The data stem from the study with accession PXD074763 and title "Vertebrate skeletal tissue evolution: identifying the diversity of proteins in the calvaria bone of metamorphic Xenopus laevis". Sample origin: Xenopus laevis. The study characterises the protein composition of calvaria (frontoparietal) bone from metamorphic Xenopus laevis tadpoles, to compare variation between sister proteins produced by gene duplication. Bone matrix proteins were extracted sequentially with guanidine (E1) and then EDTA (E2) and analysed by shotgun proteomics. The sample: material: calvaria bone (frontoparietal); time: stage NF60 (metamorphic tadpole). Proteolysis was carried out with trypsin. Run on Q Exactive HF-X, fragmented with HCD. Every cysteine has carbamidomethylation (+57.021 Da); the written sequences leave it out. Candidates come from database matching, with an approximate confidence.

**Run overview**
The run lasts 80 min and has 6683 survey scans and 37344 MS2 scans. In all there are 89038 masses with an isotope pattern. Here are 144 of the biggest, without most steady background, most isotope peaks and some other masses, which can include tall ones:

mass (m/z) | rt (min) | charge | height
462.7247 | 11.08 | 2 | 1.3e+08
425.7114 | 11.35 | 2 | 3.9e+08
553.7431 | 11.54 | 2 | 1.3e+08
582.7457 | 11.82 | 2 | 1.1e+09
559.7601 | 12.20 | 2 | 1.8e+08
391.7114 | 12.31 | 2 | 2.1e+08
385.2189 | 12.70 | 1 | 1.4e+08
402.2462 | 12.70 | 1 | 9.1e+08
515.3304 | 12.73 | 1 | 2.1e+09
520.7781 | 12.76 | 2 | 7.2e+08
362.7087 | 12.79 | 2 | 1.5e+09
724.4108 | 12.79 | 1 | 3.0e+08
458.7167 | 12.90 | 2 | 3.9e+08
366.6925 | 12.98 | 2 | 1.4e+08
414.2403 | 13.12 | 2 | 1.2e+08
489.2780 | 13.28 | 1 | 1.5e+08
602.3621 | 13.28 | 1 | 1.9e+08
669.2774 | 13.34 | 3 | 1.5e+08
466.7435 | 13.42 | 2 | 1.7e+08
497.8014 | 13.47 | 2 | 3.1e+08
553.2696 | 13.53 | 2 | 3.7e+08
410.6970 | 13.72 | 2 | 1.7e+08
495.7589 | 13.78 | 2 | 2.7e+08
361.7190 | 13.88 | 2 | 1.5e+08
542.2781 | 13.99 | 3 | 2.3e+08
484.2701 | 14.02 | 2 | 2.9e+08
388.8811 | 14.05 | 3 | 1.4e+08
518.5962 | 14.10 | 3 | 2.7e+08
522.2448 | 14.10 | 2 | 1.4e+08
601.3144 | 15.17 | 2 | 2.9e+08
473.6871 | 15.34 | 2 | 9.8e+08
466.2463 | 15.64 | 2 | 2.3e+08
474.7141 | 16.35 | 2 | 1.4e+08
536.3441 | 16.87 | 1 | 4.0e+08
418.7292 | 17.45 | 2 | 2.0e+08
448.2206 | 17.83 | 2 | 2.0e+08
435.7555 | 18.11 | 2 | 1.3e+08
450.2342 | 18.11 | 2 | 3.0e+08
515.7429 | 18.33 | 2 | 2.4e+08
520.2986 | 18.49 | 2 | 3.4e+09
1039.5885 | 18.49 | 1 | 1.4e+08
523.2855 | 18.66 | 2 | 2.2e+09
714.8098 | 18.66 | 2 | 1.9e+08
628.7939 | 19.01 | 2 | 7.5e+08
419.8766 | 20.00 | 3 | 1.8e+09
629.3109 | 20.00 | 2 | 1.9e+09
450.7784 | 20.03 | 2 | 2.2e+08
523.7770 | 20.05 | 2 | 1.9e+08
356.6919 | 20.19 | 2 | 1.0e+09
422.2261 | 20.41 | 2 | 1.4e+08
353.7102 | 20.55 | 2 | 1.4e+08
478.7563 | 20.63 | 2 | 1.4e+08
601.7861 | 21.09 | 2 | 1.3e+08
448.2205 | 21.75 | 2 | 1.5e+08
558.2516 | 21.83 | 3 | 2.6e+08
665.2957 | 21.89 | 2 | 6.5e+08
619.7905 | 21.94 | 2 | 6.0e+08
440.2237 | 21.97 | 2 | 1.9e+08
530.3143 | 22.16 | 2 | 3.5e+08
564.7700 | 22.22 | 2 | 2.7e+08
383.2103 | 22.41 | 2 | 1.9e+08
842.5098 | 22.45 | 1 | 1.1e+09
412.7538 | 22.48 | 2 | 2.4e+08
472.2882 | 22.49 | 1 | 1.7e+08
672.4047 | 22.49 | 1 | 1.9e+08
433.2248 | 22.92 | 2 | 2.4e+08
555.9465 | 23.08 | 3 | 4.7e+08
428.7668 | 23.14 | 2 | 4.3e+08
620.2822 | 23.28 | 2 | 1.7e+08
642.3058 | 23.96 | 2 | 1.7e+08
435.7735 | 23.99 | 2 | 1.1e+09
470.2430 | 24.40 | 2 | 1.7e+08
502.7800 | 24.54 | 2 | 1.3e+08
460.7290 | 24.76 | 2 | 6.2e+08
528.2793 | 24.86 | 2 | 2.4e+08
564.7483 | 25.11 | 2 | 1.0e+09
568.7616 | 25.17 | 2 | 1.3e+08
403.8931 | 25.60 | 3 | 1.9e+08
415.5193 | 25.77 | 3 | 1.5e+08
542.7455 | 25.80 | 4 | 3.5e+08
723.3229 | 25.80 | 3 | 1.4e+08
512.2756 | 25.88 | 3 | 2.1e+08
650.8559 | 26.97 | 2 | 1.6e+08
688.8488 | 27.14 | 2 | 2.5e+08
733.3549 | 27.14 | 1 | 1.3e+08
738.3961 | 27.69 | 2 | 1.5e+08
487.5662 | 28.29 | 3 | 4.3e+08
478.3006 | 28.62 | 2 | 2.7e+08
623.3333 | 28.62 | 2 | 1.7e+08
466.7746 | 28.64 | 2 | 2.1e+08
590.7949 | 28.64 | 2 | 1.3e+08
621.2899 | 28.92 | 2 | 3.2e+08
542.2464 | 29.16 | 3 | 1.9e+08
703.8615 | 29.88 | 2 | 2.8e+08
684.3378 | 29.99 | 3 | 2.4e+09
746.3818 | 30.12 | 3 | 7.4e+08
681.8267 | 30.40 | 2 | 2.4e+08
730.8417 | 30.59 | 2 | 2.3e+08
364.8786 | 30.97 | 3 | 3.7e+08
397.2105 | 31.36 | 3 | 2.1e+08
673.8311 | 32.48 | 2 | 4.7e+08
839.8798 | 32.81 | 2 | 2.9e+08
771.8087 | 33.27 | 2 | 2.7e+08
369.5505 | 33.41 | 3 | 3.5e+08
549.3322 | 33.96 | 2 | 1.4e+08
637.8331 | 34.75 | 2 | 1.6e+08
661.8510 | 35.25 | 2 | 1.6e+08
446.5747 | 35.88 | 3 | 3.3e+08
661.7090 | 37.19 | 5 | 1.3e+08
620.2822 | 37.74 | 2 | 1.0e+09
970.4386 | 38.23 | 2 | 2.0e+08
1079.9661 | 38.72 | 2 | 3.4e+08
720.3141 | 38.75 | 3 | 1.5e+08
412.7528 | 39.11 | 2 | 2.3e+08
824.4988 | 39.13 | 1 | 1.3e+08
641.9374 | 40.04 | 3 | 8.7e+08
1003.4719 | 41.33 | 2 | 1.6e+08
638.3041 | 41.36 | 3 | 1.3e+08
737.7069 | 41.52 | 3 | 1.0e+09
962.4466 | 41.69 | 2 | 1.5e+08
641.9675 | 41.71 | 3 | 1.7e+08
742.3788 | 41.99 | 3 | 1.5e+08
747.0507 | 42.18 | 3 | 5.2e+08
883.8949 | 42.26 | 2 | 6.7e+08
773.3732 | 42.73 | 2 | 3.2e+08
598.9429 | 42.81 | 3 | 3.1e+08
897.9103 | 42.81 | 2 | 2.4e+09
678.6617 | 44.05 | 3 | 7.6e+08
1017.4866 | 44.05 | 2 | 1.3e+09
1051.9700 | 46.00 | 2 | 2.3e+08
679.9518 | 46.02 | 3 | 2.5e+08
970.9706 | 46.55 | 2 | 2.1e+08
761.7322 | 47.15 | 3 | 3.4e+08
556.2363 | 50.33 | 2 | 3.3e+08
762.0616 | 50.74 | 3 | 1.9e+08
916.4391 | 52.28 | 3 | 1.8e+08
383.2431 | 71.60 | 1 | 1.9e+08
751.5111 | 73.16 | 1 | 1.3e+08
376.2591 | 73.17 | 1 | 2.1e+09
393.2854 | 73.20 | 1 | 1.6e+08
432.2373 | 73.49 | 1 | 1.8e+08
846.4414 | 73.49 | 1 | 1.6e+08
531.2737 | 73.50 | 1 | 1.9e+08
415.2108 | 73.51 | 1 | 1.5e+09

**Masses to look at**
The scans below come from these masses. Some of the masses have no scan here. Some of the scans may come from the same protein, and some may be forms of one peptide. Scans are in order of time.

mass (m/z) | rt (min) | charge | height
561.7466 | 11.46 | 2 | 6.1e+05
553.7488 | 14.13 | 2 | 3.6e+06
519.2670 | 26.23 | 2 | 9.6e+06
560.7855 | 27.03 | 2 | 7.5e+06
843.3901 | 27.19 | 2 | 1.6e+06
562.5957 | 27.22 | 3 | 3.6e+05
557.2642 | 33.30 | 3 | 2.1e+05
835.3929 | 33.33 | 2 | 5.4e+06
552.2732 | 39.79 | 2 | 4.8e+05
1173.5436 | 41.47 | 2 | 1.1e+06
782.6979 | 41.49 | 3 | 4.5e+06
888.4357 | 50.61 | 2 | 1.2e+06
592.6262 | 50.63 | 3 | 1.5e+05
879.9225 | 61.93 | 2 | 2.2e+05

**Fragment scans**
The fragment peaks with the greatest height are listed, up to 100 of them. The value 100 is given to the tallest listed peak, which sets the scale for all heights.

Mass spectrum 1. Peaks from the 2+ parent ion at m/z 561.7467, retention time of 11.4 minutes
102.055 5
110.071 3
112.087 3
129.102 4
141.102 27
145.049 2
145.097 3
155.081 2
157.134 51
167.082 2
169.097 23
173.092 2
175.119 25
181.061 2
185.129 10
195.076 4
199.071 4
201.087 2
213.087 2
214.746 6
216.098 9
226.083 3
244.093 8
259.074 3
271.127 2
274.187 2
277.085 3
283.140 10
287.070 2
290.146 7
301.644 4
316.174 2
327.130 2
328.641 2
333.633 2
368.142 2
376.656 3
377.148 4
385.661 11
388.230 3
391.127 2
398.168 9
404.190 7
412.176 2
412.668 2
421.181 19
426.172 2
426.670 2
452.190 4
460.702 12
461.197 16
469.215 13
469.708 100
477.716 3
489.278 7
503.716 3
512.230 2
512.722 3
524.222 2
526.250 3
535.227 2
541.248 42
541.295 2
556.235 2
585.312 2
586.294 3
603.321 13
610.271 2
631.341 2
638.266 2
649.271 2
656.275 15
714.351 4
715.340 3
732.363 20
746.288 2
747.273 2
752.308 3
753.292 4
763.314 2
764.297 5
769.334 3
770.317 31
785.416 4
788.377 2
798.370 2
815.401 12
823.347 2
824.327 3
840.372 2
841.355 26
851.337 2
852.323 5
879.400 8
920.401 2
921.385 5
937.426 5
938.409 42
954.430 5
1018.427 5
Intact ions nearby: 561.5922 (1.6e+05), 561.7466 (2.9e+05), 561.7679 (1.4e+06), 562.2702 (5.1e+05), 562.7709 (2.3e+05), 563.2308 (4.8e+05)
Peak labels: y1 +R at 175.119 | y2 +V at 274.187 | y3 +N at 388.230 | y4 +T at 489.278 | y5 +N at 603.321 | y6 +E at 732.363 | y7 +M[+15.9949] at 879.400 | b2 +NE at 244.093 | b3 +M[+15.9949] at 391.127 | y5-H2O at 585.312 | y5-NH3 at 586.294 | y6-H2O at 714.351 | y6-NH3 at 715.340 | y7-CH4SO at 815.401 | b2-H2O at 226.083 | b3-CH4SO at 327.130 | a2 at 216.098 | imm. E at 102.055 | imm. R-NH3 at 112.087
First choice: NEM[+15.9949]ENTNVR
Posterior probability: 90%
Protein: Olfactomedin-like protein 3 (olfml3, B5MFE9)

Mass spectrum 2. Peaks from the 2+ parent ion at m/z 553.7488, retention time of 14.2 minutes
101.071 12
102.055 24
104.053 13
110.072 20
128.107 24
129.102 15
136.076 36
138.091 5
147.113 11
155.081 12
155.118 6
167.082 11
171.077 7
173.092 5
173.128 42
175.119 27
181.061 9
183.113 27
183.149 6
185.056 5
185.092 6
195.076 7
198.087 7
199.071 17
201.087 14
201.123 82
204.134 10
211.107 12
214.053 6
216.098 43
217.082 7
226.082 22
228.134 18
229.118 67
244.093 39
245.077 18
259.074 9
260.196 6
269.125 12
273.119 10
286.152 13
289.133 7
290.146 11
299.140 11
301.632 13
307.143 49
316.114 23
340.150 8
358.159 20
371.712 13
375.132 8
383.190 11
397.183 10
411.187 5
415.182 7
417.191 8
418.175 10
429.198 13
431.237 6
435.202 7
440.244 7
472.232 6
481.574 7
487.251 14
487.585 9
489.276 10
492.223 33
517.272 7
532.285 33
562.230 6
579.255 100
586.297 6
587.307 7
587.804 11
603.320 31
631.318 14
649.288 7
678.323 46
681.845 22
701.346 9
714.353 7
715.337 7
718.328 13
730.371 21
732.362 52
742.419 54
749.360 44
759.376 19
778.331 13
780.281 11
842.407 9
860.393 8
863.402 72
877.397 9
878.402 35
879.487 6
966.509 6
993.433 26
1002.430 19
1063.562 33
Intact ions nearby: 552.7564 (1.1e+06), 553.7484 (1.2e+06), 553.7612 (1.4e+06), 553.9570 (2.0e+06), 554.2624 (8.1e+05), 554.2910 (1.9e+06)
Relative to scan 1, this peptide measures about 16.00 Da lighter. Recurring here: that scan's b2, y1, y4, y5 and y6. Moved by the same mass: that scan's b3 to 375.132, y7 to 863.402.
Peak labels: y1 +R at 175.119 | y4 +TNV at 489.276 | y5 +N at 603.320 | y6 +E at 732.362 | y7 +M at 863.402 | b2 +NE at 244.093 | b3 +M at 375.132 | y5-NH3 at 586.297 | y6-H2O at 714.353 | y6-NH3 at 715.337 | b2-H2O at 226.082 | a2 at 216.098 | imm. E at 102.055 | imm. M at 104.053
First choice: NEMENTNVR
Posterior probability: 99%
Protein: Olfactomedin-like protein 3 (olfml3, B5MFE9)
Looks chimeric with: LNEAVSGQCK, 2+, precursor 553.27. Ions: y1 at 147.113 | b2 at 228.134 | y2 at 307.143 | y3 at 435.202 | y4 at 492.223 | y5 at 579.255 | y6 at 678.323 | y7 at 749.360 | y8 at 878.402

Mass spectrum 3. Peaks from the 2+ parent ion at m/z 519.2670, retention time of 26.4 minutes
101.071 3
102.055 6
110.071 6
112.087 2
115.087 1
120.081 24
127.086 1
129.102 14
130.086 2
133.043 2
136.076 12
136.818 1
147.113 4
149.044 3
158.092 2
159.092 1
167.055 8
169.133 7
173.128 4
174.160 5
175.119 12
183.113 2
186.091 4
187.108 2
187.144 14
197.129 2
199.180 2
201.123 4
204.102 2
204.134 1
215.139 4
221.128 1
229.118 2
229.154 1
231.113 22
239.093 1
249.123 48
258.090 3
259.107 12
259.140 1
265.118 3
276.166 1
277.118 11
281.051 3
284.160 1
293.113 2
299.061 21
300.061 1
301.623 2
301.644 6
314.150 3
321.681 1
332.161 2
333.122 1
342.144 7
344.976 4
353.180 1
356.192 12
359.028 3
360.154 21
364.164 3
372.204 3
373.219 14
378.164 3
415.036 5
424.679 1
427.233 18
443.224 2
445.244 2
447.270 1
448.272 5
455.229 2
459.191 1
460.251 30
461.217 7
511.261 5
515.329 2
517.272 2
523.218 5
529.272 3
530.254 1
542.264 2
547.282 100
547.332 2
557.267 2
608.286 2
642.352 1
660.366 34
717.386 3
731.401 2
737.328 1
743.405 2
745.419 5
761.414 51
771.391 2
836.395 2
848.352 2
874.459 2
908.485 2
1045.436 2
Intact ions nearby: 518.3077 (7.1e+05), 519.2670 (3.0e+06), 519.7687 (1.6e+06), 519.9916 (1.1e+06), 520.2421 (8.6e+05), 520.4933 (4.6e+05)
Peak labels: y1 +R at 175.119 | y2 +T at 276.166 | y3 +P at 373.219 | y4 +S at 460.251 | y5 +S at 547.282 | y6 +L at 660.366 | y7 +T at 761.414 | y8 +F at 908.485 | b2 +EF at 277.118 | b3 +T at 378.164 | y1-NH3 at 158.092 | y2-NH3 at 259.140 | y3-NH3 at 356.192 | y4-NH3 at 443.224 | y5-H2O at 529.272 | y5-NH3 at 530.254 | y6-H2O at 642.352 | y6-H2O++ at 321.681 | y7-H2O at 743.405 | y7-H2O++ at 372.204 | b2-H2O at 259.107 | b3-H2O at 360.154 | a1 at 102.055 | a2 at 249.123 | internal LS-CO at 173.128 | internal LS-H2O at 183.113 | internal TL-CO at 187.144 | internal TL-H2O at 197.129 | internal LS at 201.123 | internal TL at 215.139 | imm. R-NH3 at 112.087 | imm. F at 120.081
First choice: EFTLSSPTR
Posterior probability: 99%
Protein: Olfactomedin-like protein 3 (olfml3, B5MFE9)

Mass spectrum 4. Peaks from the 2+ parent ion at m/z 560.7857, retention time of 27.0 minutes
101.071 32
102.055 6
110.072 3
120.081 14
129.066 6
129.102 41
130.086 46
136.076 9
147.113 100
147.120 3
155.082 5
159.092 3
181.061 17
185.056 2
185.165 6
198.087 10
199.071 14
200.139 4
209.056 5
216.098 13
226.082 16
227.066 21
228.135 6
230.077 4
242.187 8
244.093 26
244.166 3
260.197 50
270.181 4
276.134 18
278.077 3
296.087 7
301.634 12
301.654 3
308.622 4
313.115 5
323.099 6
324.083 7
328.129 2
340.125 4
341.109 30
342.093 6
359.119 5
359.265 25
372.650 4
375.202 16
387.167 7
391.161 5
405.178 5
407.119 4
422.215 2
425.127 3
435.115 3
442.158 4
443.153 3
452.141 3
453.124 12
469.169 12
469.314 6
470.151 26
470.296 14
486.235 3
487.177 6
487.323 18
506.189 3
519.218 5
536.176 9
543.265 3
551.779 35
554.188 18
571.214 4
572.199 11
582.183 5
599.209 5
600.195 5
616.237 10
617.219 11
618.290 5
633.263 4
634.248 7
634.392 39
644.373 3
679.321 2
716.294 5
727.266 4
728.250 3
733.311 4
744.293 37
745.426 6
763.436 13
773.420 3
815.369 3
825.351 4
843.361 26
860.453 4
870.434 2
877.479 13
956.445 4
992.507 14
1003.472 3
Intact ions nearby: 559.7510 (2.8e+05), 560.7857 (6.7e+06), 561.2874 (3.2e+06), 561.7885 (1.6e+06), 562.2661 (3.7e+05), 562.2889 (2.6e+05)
Peak labels: y1 +K at 147.113 | y2 +I at 260.197 | y3 +V at 359.265 | y4 +Q at 487.323 | y4++ at 244.166 | y5 +F at 634.392 | y6 +E at 763.436 | y7 +N at 877.479 | y8 +D at 992.507 | b2 +QD at 244.093 | b4 +NE at 487.177 | b5 +F at 634.248 | y1-H2O at 129.102 | y1-NH3 at 130.086 | y2-H2O at 242.187 | y4-H2O at 469.314 | y4-NH3 at 470.296 | y6-H2O at 745.426 | y7-NH3 at 860.453 | b2-H2O at 226.082 | b2-NH3 at 227.066 | b3-H2O at 340.125 | b3-NH3 at 341.109 | b4-H2O at 469.169 | b4-NH3 at 470.151 | b5-H2O at 616.237 | b5-NH3 at 617.219 | b6-H2O at 744.293 | b7-H2O at 843.361 | b8-H2O at 956.445 | a1 at 101.071 | a2 at 216.098 | parent-H2O++ at 551.779 | internal QV-CO at 200.139 | internal QV at 228.135 | internal DN at 230.077 | internal FQ at 276.134 | internal DNE at 359.119 | internal FQV at 375.202 | internal EFQ-H2O at 387.167 | internal NEF at 391.161 | internal EFQ at 405.178 | internal DNEF at 506.189 | internal NEFQ at 519.218 | imm. E at 102.055 | imm. F at 120.081
First choice: QDNEFQVIK
Posterior probability: 99%
Protein: Olfactomedin-like protein 3 (olfml3, B5MFE9)

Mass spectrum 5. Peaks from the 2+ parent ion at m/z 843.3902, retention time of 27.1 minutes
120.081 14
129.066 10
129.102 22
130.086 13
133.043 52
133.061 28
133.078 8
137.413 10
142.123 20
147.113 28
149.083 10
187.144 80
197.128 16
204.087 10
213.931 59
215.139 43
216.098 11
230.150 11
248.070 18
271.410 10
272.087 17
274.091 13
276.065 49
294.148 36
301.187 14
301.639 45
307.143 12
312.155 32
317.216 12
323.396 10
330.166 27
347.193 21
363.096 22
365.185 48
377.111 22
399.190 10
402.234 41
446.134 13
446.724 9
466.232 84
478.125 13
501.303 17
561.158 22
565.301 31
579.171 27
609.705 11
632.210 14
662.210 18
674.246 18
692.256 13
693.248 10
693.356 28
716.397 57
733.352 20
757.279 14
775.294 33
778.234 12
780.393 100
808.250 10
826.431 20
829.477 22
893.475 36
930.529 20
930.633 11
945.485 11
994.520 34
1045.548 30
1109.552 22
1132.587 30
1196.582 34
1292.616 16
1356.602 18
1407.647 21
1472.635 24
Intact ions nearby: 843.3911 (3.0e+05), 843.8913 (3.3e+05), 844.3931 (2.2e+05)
Peak labels: y1 +K at 147.113 | y2 +M[+15.9949] at 294.148 | y3 +A at 365.185 | y4 +T at 466.232 | y5 +V at 565.301 | y6 +Q at 693.356 | y7 +S at 780.393 | y8 +I at 893.475 | y9 +T at 994.520 | y10 +D at 1109.552 | y11 +S at 1196.582 | y12 +C at 1356.602 | b2 +IT at 215.139 | b3 +D at 330.166 | b6 +CSD at 692.256 | y1-H2O at 129.102 | y1-NH3 at 130.086 | y2-CH4SO at 230.150 | y3-CH4SO at 301.187 | y4-CH4SO at 402.234 | y5-CH4SO at 501.303 | y7-CH4SO at 716.397 | y8-CH4SO at 829.477 | y9-CH4SO at 930.529 | y10-CH4SO at 1045.548 | y11-CH4SO at 1132.587 | y12-CH4SO at 1292.616 | y13-CH4SO at 1407.647 | b2-H2O at 197.128 | b3-H2O at 312.155 | b6-H2O at 674.246 | b7-H2O at 775.294 | a2 at 187.144 | internal SQ at 216.098 | internal CS at 248.070 | internal DC at 276.065 | internal DCS at 363.096 | internal TDC at 377.111 | internal DCSD at 478.125 | imm. C(cam) at 133.043
First choice: ITDCSDTISQVTAM[+15.9949]K
Posterior probability: 99%
Protein: Olfactomedin-like protein 3 (olfml3, B5MFE9)

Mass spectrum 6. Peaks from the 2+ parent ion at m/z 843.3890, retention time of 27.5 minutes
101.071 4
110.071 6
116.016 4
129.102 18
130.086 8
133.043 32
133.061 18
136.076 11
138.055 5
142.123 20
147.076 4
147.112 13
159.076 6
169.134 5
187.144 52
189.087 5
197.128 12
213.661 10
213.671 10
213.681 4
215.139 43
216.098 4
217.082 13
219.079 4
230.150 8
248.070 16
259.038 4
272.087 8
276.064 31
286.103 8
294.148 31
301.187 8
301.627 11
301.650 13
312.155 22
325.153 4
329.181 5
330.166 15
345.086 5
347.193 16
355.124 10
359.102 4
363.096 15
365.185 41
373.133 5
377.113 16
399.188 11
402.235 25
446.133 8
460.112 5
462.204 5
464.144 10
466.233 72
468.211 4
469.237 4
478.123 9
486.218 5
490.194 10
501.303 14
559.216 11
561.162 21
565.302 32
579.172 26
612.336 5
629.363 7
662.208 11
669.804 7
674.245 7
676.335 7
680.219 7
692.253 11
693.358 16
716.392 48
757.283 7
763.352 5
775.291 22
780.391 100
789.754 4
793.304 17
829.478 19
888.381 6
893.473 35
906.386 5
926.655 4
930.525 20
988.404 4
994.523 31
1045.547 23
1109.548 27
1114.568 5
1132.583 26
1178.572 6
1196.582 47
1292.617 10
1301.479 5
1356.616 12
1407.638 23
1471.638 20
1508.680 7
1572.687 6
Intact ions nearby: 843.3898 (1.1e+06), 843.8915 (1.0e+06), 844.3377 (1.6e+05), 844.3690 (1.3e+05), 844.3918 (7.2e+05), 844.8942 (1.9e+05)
The same precursor as scan 5 and at about the same time. Recurring here: that scan's y5, y6, y7, y8, y9, y10, y11 and y12.
Peak labels: y1 +K at 147.112 | y2 +M[+15.9949] at 294.148 | y3 +A at 365.185 | y4 +T at 466.233 | y5 +V at 565.302 | y6 +Q at 693.358 | y7 +S at 780.391 | y8 +I at 893.473 | y9 +T at 994.523 | y10 +D at 1109.548 | y11 +S at 1196.582 | y12 +C at 1356.616 | y13 +D at 1471.638 | y14 +T at 1572.687 | b2 +IT at 215.139 | b3 +D at 330.166 | b4 +C at 490.194 | b6 +SD at 692.253 | b7 +T at 793.304 | b8 +I at 906.386 | y1-H2O at 129.102 | y1-NH3 at 130.086 | y2-CH4SO at 230.150 | y3-CH4SO at 301.187 | y4-CH4SO at 402.235 | y5-CH4SO at 501.303 | y6-CH4SO at 629.363 | y6-NH3 at 676.335 | y7-CH4SO at 716.392 | y8-CH4SO at 829.478 | y9-CH4SO at 930.525 | y10-CH4SO at 1045.547 | y11-CH4SO at 1132.583 | y11-H2O at 1178.572 | y12-CH4SO at 1292.617 | y12-H2O++ at 669.804 | y13-CH4SO at 1407.638 | y14-CH4SO at 1508.680 | b2-H2O at 197.128 | b3-H2O at 312.155 | b5-H2O at 559.216 | b6-H2O at 674.245 | b7-H2O at 775.291 | b8-H2O at 888.381 | a2 at 187.144 | a4 at 462.204 | internal TD-CO at 189.087 | internal SQ at 216.098 | internal TD at 217.082 | internal AM[+15.9949] at 219.079 | internal CS at 248.070 | internal DC at 276.064 | internal ISQ at 329.181 | internal DCS-H2O at 345.086 | internal TDC-H2O at 359.102 | internal DCS at 363.096 | internal TDC at 377.113 | internal TDCS at 464.144 | internal DCSD at 478.123 | imm. Q at 101.071 | imm. C(cam) at 133.043
First choice: ITDCSDTISQVTAM[+15.9949]K
Posterior probability: 99%
Protein: Olfactomedin-like protein 3 (olfml3, B5MFE9)

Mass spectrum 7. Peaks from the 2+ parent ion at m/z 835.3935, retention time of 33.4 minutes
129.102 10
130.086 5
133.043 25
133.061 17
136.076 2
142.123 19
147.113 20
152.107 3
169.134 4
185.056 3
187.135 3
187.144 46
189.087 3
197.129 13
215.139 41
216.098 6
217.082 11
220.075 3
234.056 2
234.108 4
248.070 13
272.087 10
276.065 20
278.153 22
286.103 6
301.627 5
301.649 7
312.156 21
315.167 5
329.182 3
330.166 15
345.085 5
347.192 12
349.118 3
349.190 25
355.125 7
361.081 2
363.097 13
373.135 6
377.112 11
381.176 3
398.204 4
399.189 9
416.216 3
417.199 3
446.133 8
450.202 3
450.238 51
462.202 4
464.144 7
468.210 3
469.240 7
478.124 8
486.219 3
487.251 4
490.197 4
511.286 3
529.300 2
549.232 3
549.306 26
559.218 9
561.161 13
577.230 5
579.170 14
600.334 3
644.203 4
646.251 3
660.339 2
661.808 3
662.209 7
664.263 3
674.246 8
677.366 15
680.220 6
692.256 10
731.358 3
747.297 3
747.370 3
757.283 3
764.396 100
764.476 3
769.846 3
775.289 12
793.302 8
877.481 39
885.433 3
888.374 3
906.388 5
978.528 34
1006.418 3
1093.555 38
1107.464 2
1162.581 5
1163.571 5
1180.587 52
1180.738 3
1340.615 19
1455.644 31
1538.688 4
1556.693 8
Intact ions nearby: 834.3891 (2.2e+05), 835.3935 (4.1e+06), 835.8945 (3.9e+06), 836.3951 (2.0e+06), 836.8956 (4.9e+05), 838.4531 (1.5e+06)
Compared with scan 6, the neutral mass is about 15.99 Da lighter. Shared peaks include that scan's b2, b3, b4, b6, b7, b8 and y1. Shifted by that mass: scan 6's y2 to 278.153, y3 to 349.190, y4 to 450.238, y5 to 549.306, y6 to 677.366.
Peak labels: y1 +K at 147.113 | y2 +M at 278.153 | y3 +A at 349.190 | y4 +T at 450.238 | y5 +V at 549.306 | y6 +Q at 677.366 | y7 +S at 764.396 | y8 +I at 877.481 | y9 +T at 978.528 | y10 +D at 1093.555 | y11 +S at 1180.587 | y12 +C at 1340.615 | y13 +D at 1455.644 | y14 +T at 1556.693 | b2 +IT at 215.139 | b3 +D at 330.166 | b4 +C at 490.197 | b5 +S at 577.230 | b6 +D at 692.256 | b7 +T at 793.302 | b8 +I at 906.388 | y1-H2O at 129.102 | y1-NH3 at 130.086 | y6-NH3 at 660.339 | y7-NH3 at 747.370 | y11-H2O at 1162.581 | y11-NH3 at 1163.571 | y12-H2O++ at 661.808 | y14-H2O at 1538.688 | y14-H2O++ at 769.846 | b2-H2O at 197.129 | b3-H2O at 312.156 | b5-H2O at 559.218 | b6-H2O at 674.246 | b7-H2O at 775.289 | b8-H2O at 888.374 | a2 at 187.144 | a4 at 462.202 | a5 at 549.232 | a6 at 664.263 | internal TD-CO at 189.087 | internal SQ at 216.098 | internal TD at 217.082 | internal CS-CO at 220.075 | internal CS at 248.070 | internal DC at 276.065 | internal SQV at 315.167 | internal ISQ at 329.182 | internal DCS-H2O at 345.085 | internal DCS at 363.097 | internal TDC at 377.112 | internal SQVT at 416.216 | internal SDTI at 417.199 | internal TDCS at 464.144 | internal DCSD at 478.124 | imm. C(cam) at 133.043
First choice: ITDCSDTISQVTAMK
Posterior probability: 99%
Protein: Olfactomedin-like protein 3 (olfml3, B5MFE9)

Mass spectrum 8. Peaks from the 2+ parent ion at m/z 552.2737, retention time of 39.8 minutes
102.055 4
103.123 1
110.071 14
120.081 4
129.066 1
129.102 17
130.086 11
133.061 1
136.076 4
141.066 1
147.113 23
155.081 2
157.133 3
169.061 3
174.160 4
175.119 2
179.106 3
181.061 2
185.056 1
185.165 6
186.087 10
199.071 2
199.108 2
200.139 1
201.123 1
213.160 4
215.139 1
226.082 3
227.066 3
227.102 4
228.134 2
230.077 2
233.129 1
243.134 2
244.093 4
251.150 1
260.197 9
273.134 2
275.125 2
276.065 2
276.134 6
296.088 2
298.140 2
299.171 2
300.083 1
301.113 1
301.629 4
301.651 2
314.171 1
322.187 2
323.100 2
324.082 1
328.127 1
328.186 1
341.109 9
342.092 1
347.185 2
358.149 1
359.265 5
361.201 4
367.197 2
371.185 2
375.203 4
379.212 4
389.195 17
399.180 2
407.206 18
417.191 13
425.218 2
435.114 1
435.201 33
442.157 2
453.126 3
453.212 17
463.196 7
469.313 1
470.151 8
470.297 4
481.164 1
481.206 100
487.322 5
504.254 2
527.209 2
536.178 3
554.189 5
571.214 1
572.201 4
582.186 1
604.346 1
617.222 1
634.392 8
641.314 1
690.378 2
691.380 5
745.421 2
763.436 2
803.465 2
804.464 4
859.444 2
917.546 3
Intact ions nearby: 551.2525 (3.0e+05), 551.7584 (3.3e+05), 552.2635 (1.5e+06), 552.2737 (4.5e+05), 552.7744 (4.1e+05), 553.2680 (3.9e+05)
Relative to scan 4, the neutral mass is about 17.02 Da lighter. Shared peaks include scan 4's y1, y2, y3, y4, y5 and y6. Shifted by that mass: that scan's b2 to 227.066, b4 to 470.151, b5 to 617.222.
Peak labels: y1 +K at 147.113 | y2 +I at 260.197 | y3 +V at 359.265 | y4 +Q at 487.322 | y5 +F at 634.392 | y6 +E at 763.436 | b2 +[-17.0265]-QD at 227.066 | b3 +N at 341.109 | b4 +E at 470.151 | b5 +F at 617.222 | y1-H2O at 129.102 | y1-NH3 at 130.086 | y4-H2O at 469.313 | y4-NH3 at 470.297 | y6-H2O at 745.421 | b3-H2O at 323.100 | b3-NH3 at 324.082 | b4-NH3 at 453.126 | a2 at 199.071 | a4 at 442.157 | imm. E at 102.055 | imm. F at 120.081
First choice: [-17.0265]-QDNEFQVIK
Posterior probability: 99%
Protein: Olfactomedin-like protein 3 (olfml3, B5MFE9)

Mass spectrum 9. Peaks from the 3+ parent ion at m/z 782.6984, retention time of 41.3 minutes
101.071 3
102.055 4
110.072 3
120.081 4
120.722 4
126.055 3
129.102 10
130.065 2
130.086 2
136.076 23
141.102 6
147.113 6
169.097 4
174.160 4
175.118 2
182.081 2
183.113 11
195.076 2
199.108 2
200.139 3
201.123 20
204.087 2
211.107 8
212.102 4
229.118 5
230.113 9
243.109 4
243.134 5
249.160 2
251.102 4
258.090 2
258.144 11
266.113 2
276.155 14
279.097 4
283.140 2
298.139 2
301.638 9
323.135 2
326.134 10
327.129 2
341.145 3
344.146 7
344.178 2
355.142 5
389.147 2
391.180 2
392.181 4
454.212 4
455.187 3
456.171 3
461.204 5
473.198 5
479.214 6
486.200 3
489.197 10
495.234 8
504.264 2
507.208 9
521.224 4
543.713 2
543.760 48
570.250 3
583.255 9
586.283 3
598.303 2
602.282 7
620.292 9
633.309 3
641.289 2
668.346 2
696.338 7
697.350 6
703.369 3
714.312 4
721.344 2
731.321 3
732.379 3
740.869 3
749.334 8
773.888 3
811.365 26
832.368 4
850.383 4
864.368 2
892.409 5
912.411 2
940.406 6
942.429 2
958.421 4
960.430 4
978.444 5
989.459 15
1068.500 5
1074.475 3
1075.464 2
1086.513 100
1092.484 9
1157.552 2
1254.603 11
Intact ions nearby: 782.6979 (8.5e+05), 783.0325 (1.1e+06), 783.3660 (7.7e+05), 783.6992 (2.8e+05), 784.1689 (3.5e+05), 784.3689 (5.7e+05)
Peak labels: y1 +K at 147.113 | y2 +E at 276.155 | y3 +D at 391.180 | y4 +I at 504.264 | y5 +E at 633.309 | y6 +V at 732.379 | y7 +C at 892.409 | y8 +P at 989.459 | y8++ at 495.234 | y9 +P at 1086.513 | y9++ at 543.760 | y10 +A at 1157.552 | y11 +P at 1254.603 | b2 +EV at 229.118 | b3 +D at 344.146 | b4 +Y at 507.208 | b5 +I at 620.292 | b6 +E at 749.334 | b7 +T at 850.383 | b8 +Q at 978.444 | b9 +N at 1092.484 | y1-H2O at 129.102 | y1-NH3 at 130.086 | y2-H2O at 258.144 | y9-H2O at 1068.500 | b2-H2O at 211.107 | b3-H2O at 326.134 | b4-H2O at 489.197 | b5-H2O at 602.282 | b6-H2O at 731.321 | b7-H2O at 832.368 | b8-H2O at 960.430 | b9-H2O at 1074.475 | b9-NH3 at 1075.464 | a1 at 102.055 | a2 at 201.123 | a4 at 479.214 | a6 at 721.344 | internal PA-CO at 141.102 | internal PA at 169.097 | internal NP at 212.102 | internal TQ at 230.113 | internal QN at 243.109 | internal IE at 243.134 | internal DY-CO at 251.102 | internal PC at 258.090 | internal DY at 279.097 | internal NPA at 283.140 | internal PPC at 355.142 | internal CVE at 389.147 | internal DYI at 392.181 | internal PPCV at 454.212 | internal ETQN at 473.198 | internal PCVE at 486.200 | internal DYIE at 521.224 | internal PPCVE at 583.255 | internal PPCVEI at 696.338 | internal PCVEID at 714.312 | imm. Q at 101.071 | imm. Y at 136.076
First choice: EVDYIETQNPAPPCVEIDEK
Posterior probability: 99%
Protein: Olfactomedin-like protein 3 (olfml3, B5MFE9)

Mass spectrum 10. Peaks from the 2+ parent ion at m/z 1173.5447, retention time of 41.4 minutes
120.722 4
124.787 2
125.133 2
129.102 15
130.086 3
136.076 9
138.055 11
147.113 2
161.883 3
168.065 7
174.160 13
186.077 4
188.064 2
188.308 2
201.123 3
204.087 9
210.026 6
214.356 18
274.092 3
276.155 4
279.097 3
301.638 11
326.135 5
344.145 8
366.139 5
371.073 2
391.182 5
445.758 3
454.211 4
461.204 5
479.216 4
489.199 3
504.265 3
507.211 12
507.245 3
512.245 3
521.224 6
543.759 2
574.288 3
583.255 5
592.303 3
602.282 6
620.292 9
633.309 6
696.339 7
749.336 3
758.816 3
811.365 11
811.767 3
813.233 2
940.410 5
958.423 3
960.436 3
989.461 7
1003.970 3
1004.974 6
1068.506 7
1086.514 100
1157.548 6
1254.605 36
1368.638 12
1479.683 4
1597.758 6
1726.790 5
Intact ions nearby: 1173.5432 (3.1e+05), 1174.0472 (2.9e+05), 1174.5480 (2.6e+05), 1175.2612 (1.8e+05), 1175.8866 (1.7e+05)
Same neutral mass as scan 9, at another charge and at about the same time. Shared peaks include that scan's y2, y3, y4, y5, y8, y9, y10 and y11.
Peak labels: y1 +K at 147.113 | y2 +E at 276.155 | y3 +D at 391.182 | y4 +I at 504.265 | y5 +E at 633.309 | y8 +PCV at 989.461 | y9 +P at 1086.514 | y10 +A at 1157.548 | y11 +P at 1254.605 | y12 +N at 1368.638 | y14 +TQ at 1597.758 | y15 +E at 1726.790 | b3 +EVD at 344.145 | b4 +Y at 507.211 | b5 +I at 620.292 | b6 +E at 749.336 | y1-H2O at 129.102 | y1-NH3 at 130.086 | y9-H2O at 1068.506 | y13-NH3 at 1479.683 | b3-H2O at 326.135 | b4-H2O at 489.199 | b5-H2O at 602.282 | b8-H2O at 960.436 | a2 at 201.123 | a4 at 479.216 | internal DY at 279.097 | internal PPCV at 454.211 | internal YIET at 507.245 | internal DYIE at 521.224 | internal PPCVE at 583.255 | internal PPCVEI at 696.339 | imm. Y at 136.076
First choice: EVDYIETQNPAPPCVEIDEK
Posterior probability: 99%
Protein: Olfactomedin-like protein 3 (olfml3, B5MFE9)

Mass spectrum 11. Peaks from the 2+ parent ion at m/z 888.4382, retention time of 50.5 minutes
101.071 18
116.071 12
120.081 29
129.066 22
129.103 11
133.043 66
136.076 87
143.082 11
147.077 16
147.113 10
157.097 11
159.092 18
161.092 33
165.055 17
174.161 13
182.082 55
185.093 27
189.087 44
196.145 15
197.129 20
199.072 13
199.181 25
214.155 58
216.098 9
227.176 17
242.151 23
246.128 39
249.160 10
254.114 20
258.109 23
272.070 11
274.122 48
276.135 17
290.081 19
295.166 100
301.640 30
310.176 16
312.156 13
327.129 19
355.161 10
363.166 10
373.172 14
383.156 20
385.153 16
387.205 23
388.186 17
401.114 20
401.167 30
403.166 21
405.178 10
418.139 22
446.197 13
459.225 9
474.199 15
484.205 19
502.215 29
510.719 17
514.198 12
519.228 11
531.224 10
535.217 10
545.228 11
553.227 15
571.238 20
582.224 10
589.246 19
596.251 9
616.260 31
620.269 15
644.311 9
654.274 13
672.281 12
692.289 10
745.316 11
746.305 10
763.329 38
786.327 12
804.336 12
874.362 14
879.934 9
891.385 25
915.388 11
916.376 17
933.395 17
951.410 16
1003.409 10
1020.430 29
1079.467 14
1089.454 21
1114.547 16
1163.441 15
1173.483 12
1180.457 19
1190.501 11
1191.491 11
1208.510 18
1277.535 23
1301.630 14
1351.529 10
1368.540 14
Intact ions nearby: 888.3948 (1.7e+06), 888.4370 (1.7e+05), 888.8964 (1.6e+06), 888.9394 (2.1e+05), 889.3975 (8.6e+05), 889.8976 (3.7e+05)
Peak labels: y1 +K at 147.113 | y2 +Y at 310.176 | y9 at 1114.547 | b2 +QI at 242.151 | y1-H2O at 129.103 | b3-H2O at 387.205 | b3-NH3 at 388.186 | b4-NH3 at 459.225 | b5-H2O at 644.311 | b7-H2O at 874.362 | a1 at 101.071 | a2 at 214.155 | parent-NH3++ at 879.934 | imm. Y at 136.076 | imm. W at 159.092
First choice: QIYAWDDGYQIIYK
Posterior probability: 90%
Protein: Olfactomedin-like protein 3 (olfml3, B5MFE9)

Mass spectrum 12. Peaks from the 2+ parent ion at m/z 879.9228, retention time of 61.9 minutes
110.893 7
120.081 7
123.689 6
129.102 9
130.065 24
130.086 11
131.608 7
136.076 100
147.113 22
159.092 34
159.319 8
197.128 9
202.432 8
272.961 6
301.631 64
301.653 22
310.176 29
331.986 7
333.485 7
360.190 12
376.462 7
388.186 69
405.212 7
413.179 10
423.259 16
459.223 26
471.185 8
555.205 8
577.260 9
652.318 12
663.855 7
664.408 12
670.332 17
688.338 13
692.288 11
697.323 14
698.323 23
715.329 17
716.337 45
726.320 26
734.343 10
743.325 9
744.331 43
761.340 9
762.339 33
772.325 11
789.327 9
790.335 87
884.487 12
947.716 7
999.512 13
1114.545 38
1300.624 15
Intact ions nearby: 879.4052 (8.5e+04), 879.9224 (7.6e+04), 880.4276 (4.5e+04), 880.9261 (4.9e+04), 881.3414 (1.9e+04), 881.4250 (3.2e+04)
Compared with scan 11, this peptide measures about 17.03 Da lighter. Recurring here: that scan's y1, y2 and y9.
Peak labels: y1 +K at 147.113 | y2 +Y at 310.176 | y3 +I at 423.259 | y5 +QI at 664.408 | y7 +GY at 884.487 | y8 +D at 999.512 | y9 +D at 1114.545 | y10 +W at 1300.624 | b3 +[-17.0265]-QIY at 388.186 | b4 +A at 459.223 | y1-H2O at 129.102 | y1-NH3 at 130.086 | a2 at 197.128 | a3 at 360.190 | internal YQI at 405.212 | imm. Y at 136.076 | imm. W at 159.092
First choice: [-17.0265]-QIYAWDDGYQIIYK
Posterior probability: 99%
Protein: Olfactomedin-like protein 3 (olfml3, B5MFE9)

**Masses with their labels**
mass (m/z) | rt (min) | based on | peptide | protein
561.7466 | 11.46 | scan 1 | NEM[+15.9949]ENTNVR | olfml3
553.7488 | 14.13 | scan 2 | NEMENTNVR | olfml3
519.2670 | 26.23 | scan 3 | EFTLSSPTR | olfml3
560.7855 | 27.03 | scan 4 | QDNEFQVIK | olfml3
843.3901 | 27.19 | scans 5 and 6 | ITDCSDTISQVTAM[+15.9949]K | olfml3
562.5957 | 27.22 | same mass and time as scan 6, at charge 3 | ITDCSDTISQVTAM[+15.9949]K | olfml3
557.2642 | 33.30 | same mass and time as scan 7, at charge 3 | ITDCSDTISQVTAMK | olfml3
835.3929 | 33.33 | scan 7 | ITDCSDTISQVTAMK | olfml3
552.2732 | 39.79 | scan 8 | [-17.0265]-QDNEFQVIK | olfml3
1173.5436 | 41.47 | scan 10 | EVDYIETQNPAPPCVEIDEK | olfml3
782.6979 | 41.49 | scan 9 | EVDYIETQNPAPPCVEIDEK | olfml3
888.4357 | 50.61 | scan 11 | QIYAWDDGYQIIYK | olfml3
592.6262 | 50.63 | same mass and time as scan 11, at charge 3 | QIYAWDDGYQIIYK | olfml3
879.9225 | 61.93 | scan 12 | [-17.0265]-QIYAWDDGYQIIYK | olfml3

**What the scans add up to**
- Scans 1, 2, 3, 4, 5, 6, 7, 8, 9, 10, 11 and 12: 6 peptides of Olfactomedin-like protein 3 (olfml3, B5MFE9). These scans cover residues 77-85, 92-111, 129-143, 185-193, 221-229 and 369-382 of its 392 residues.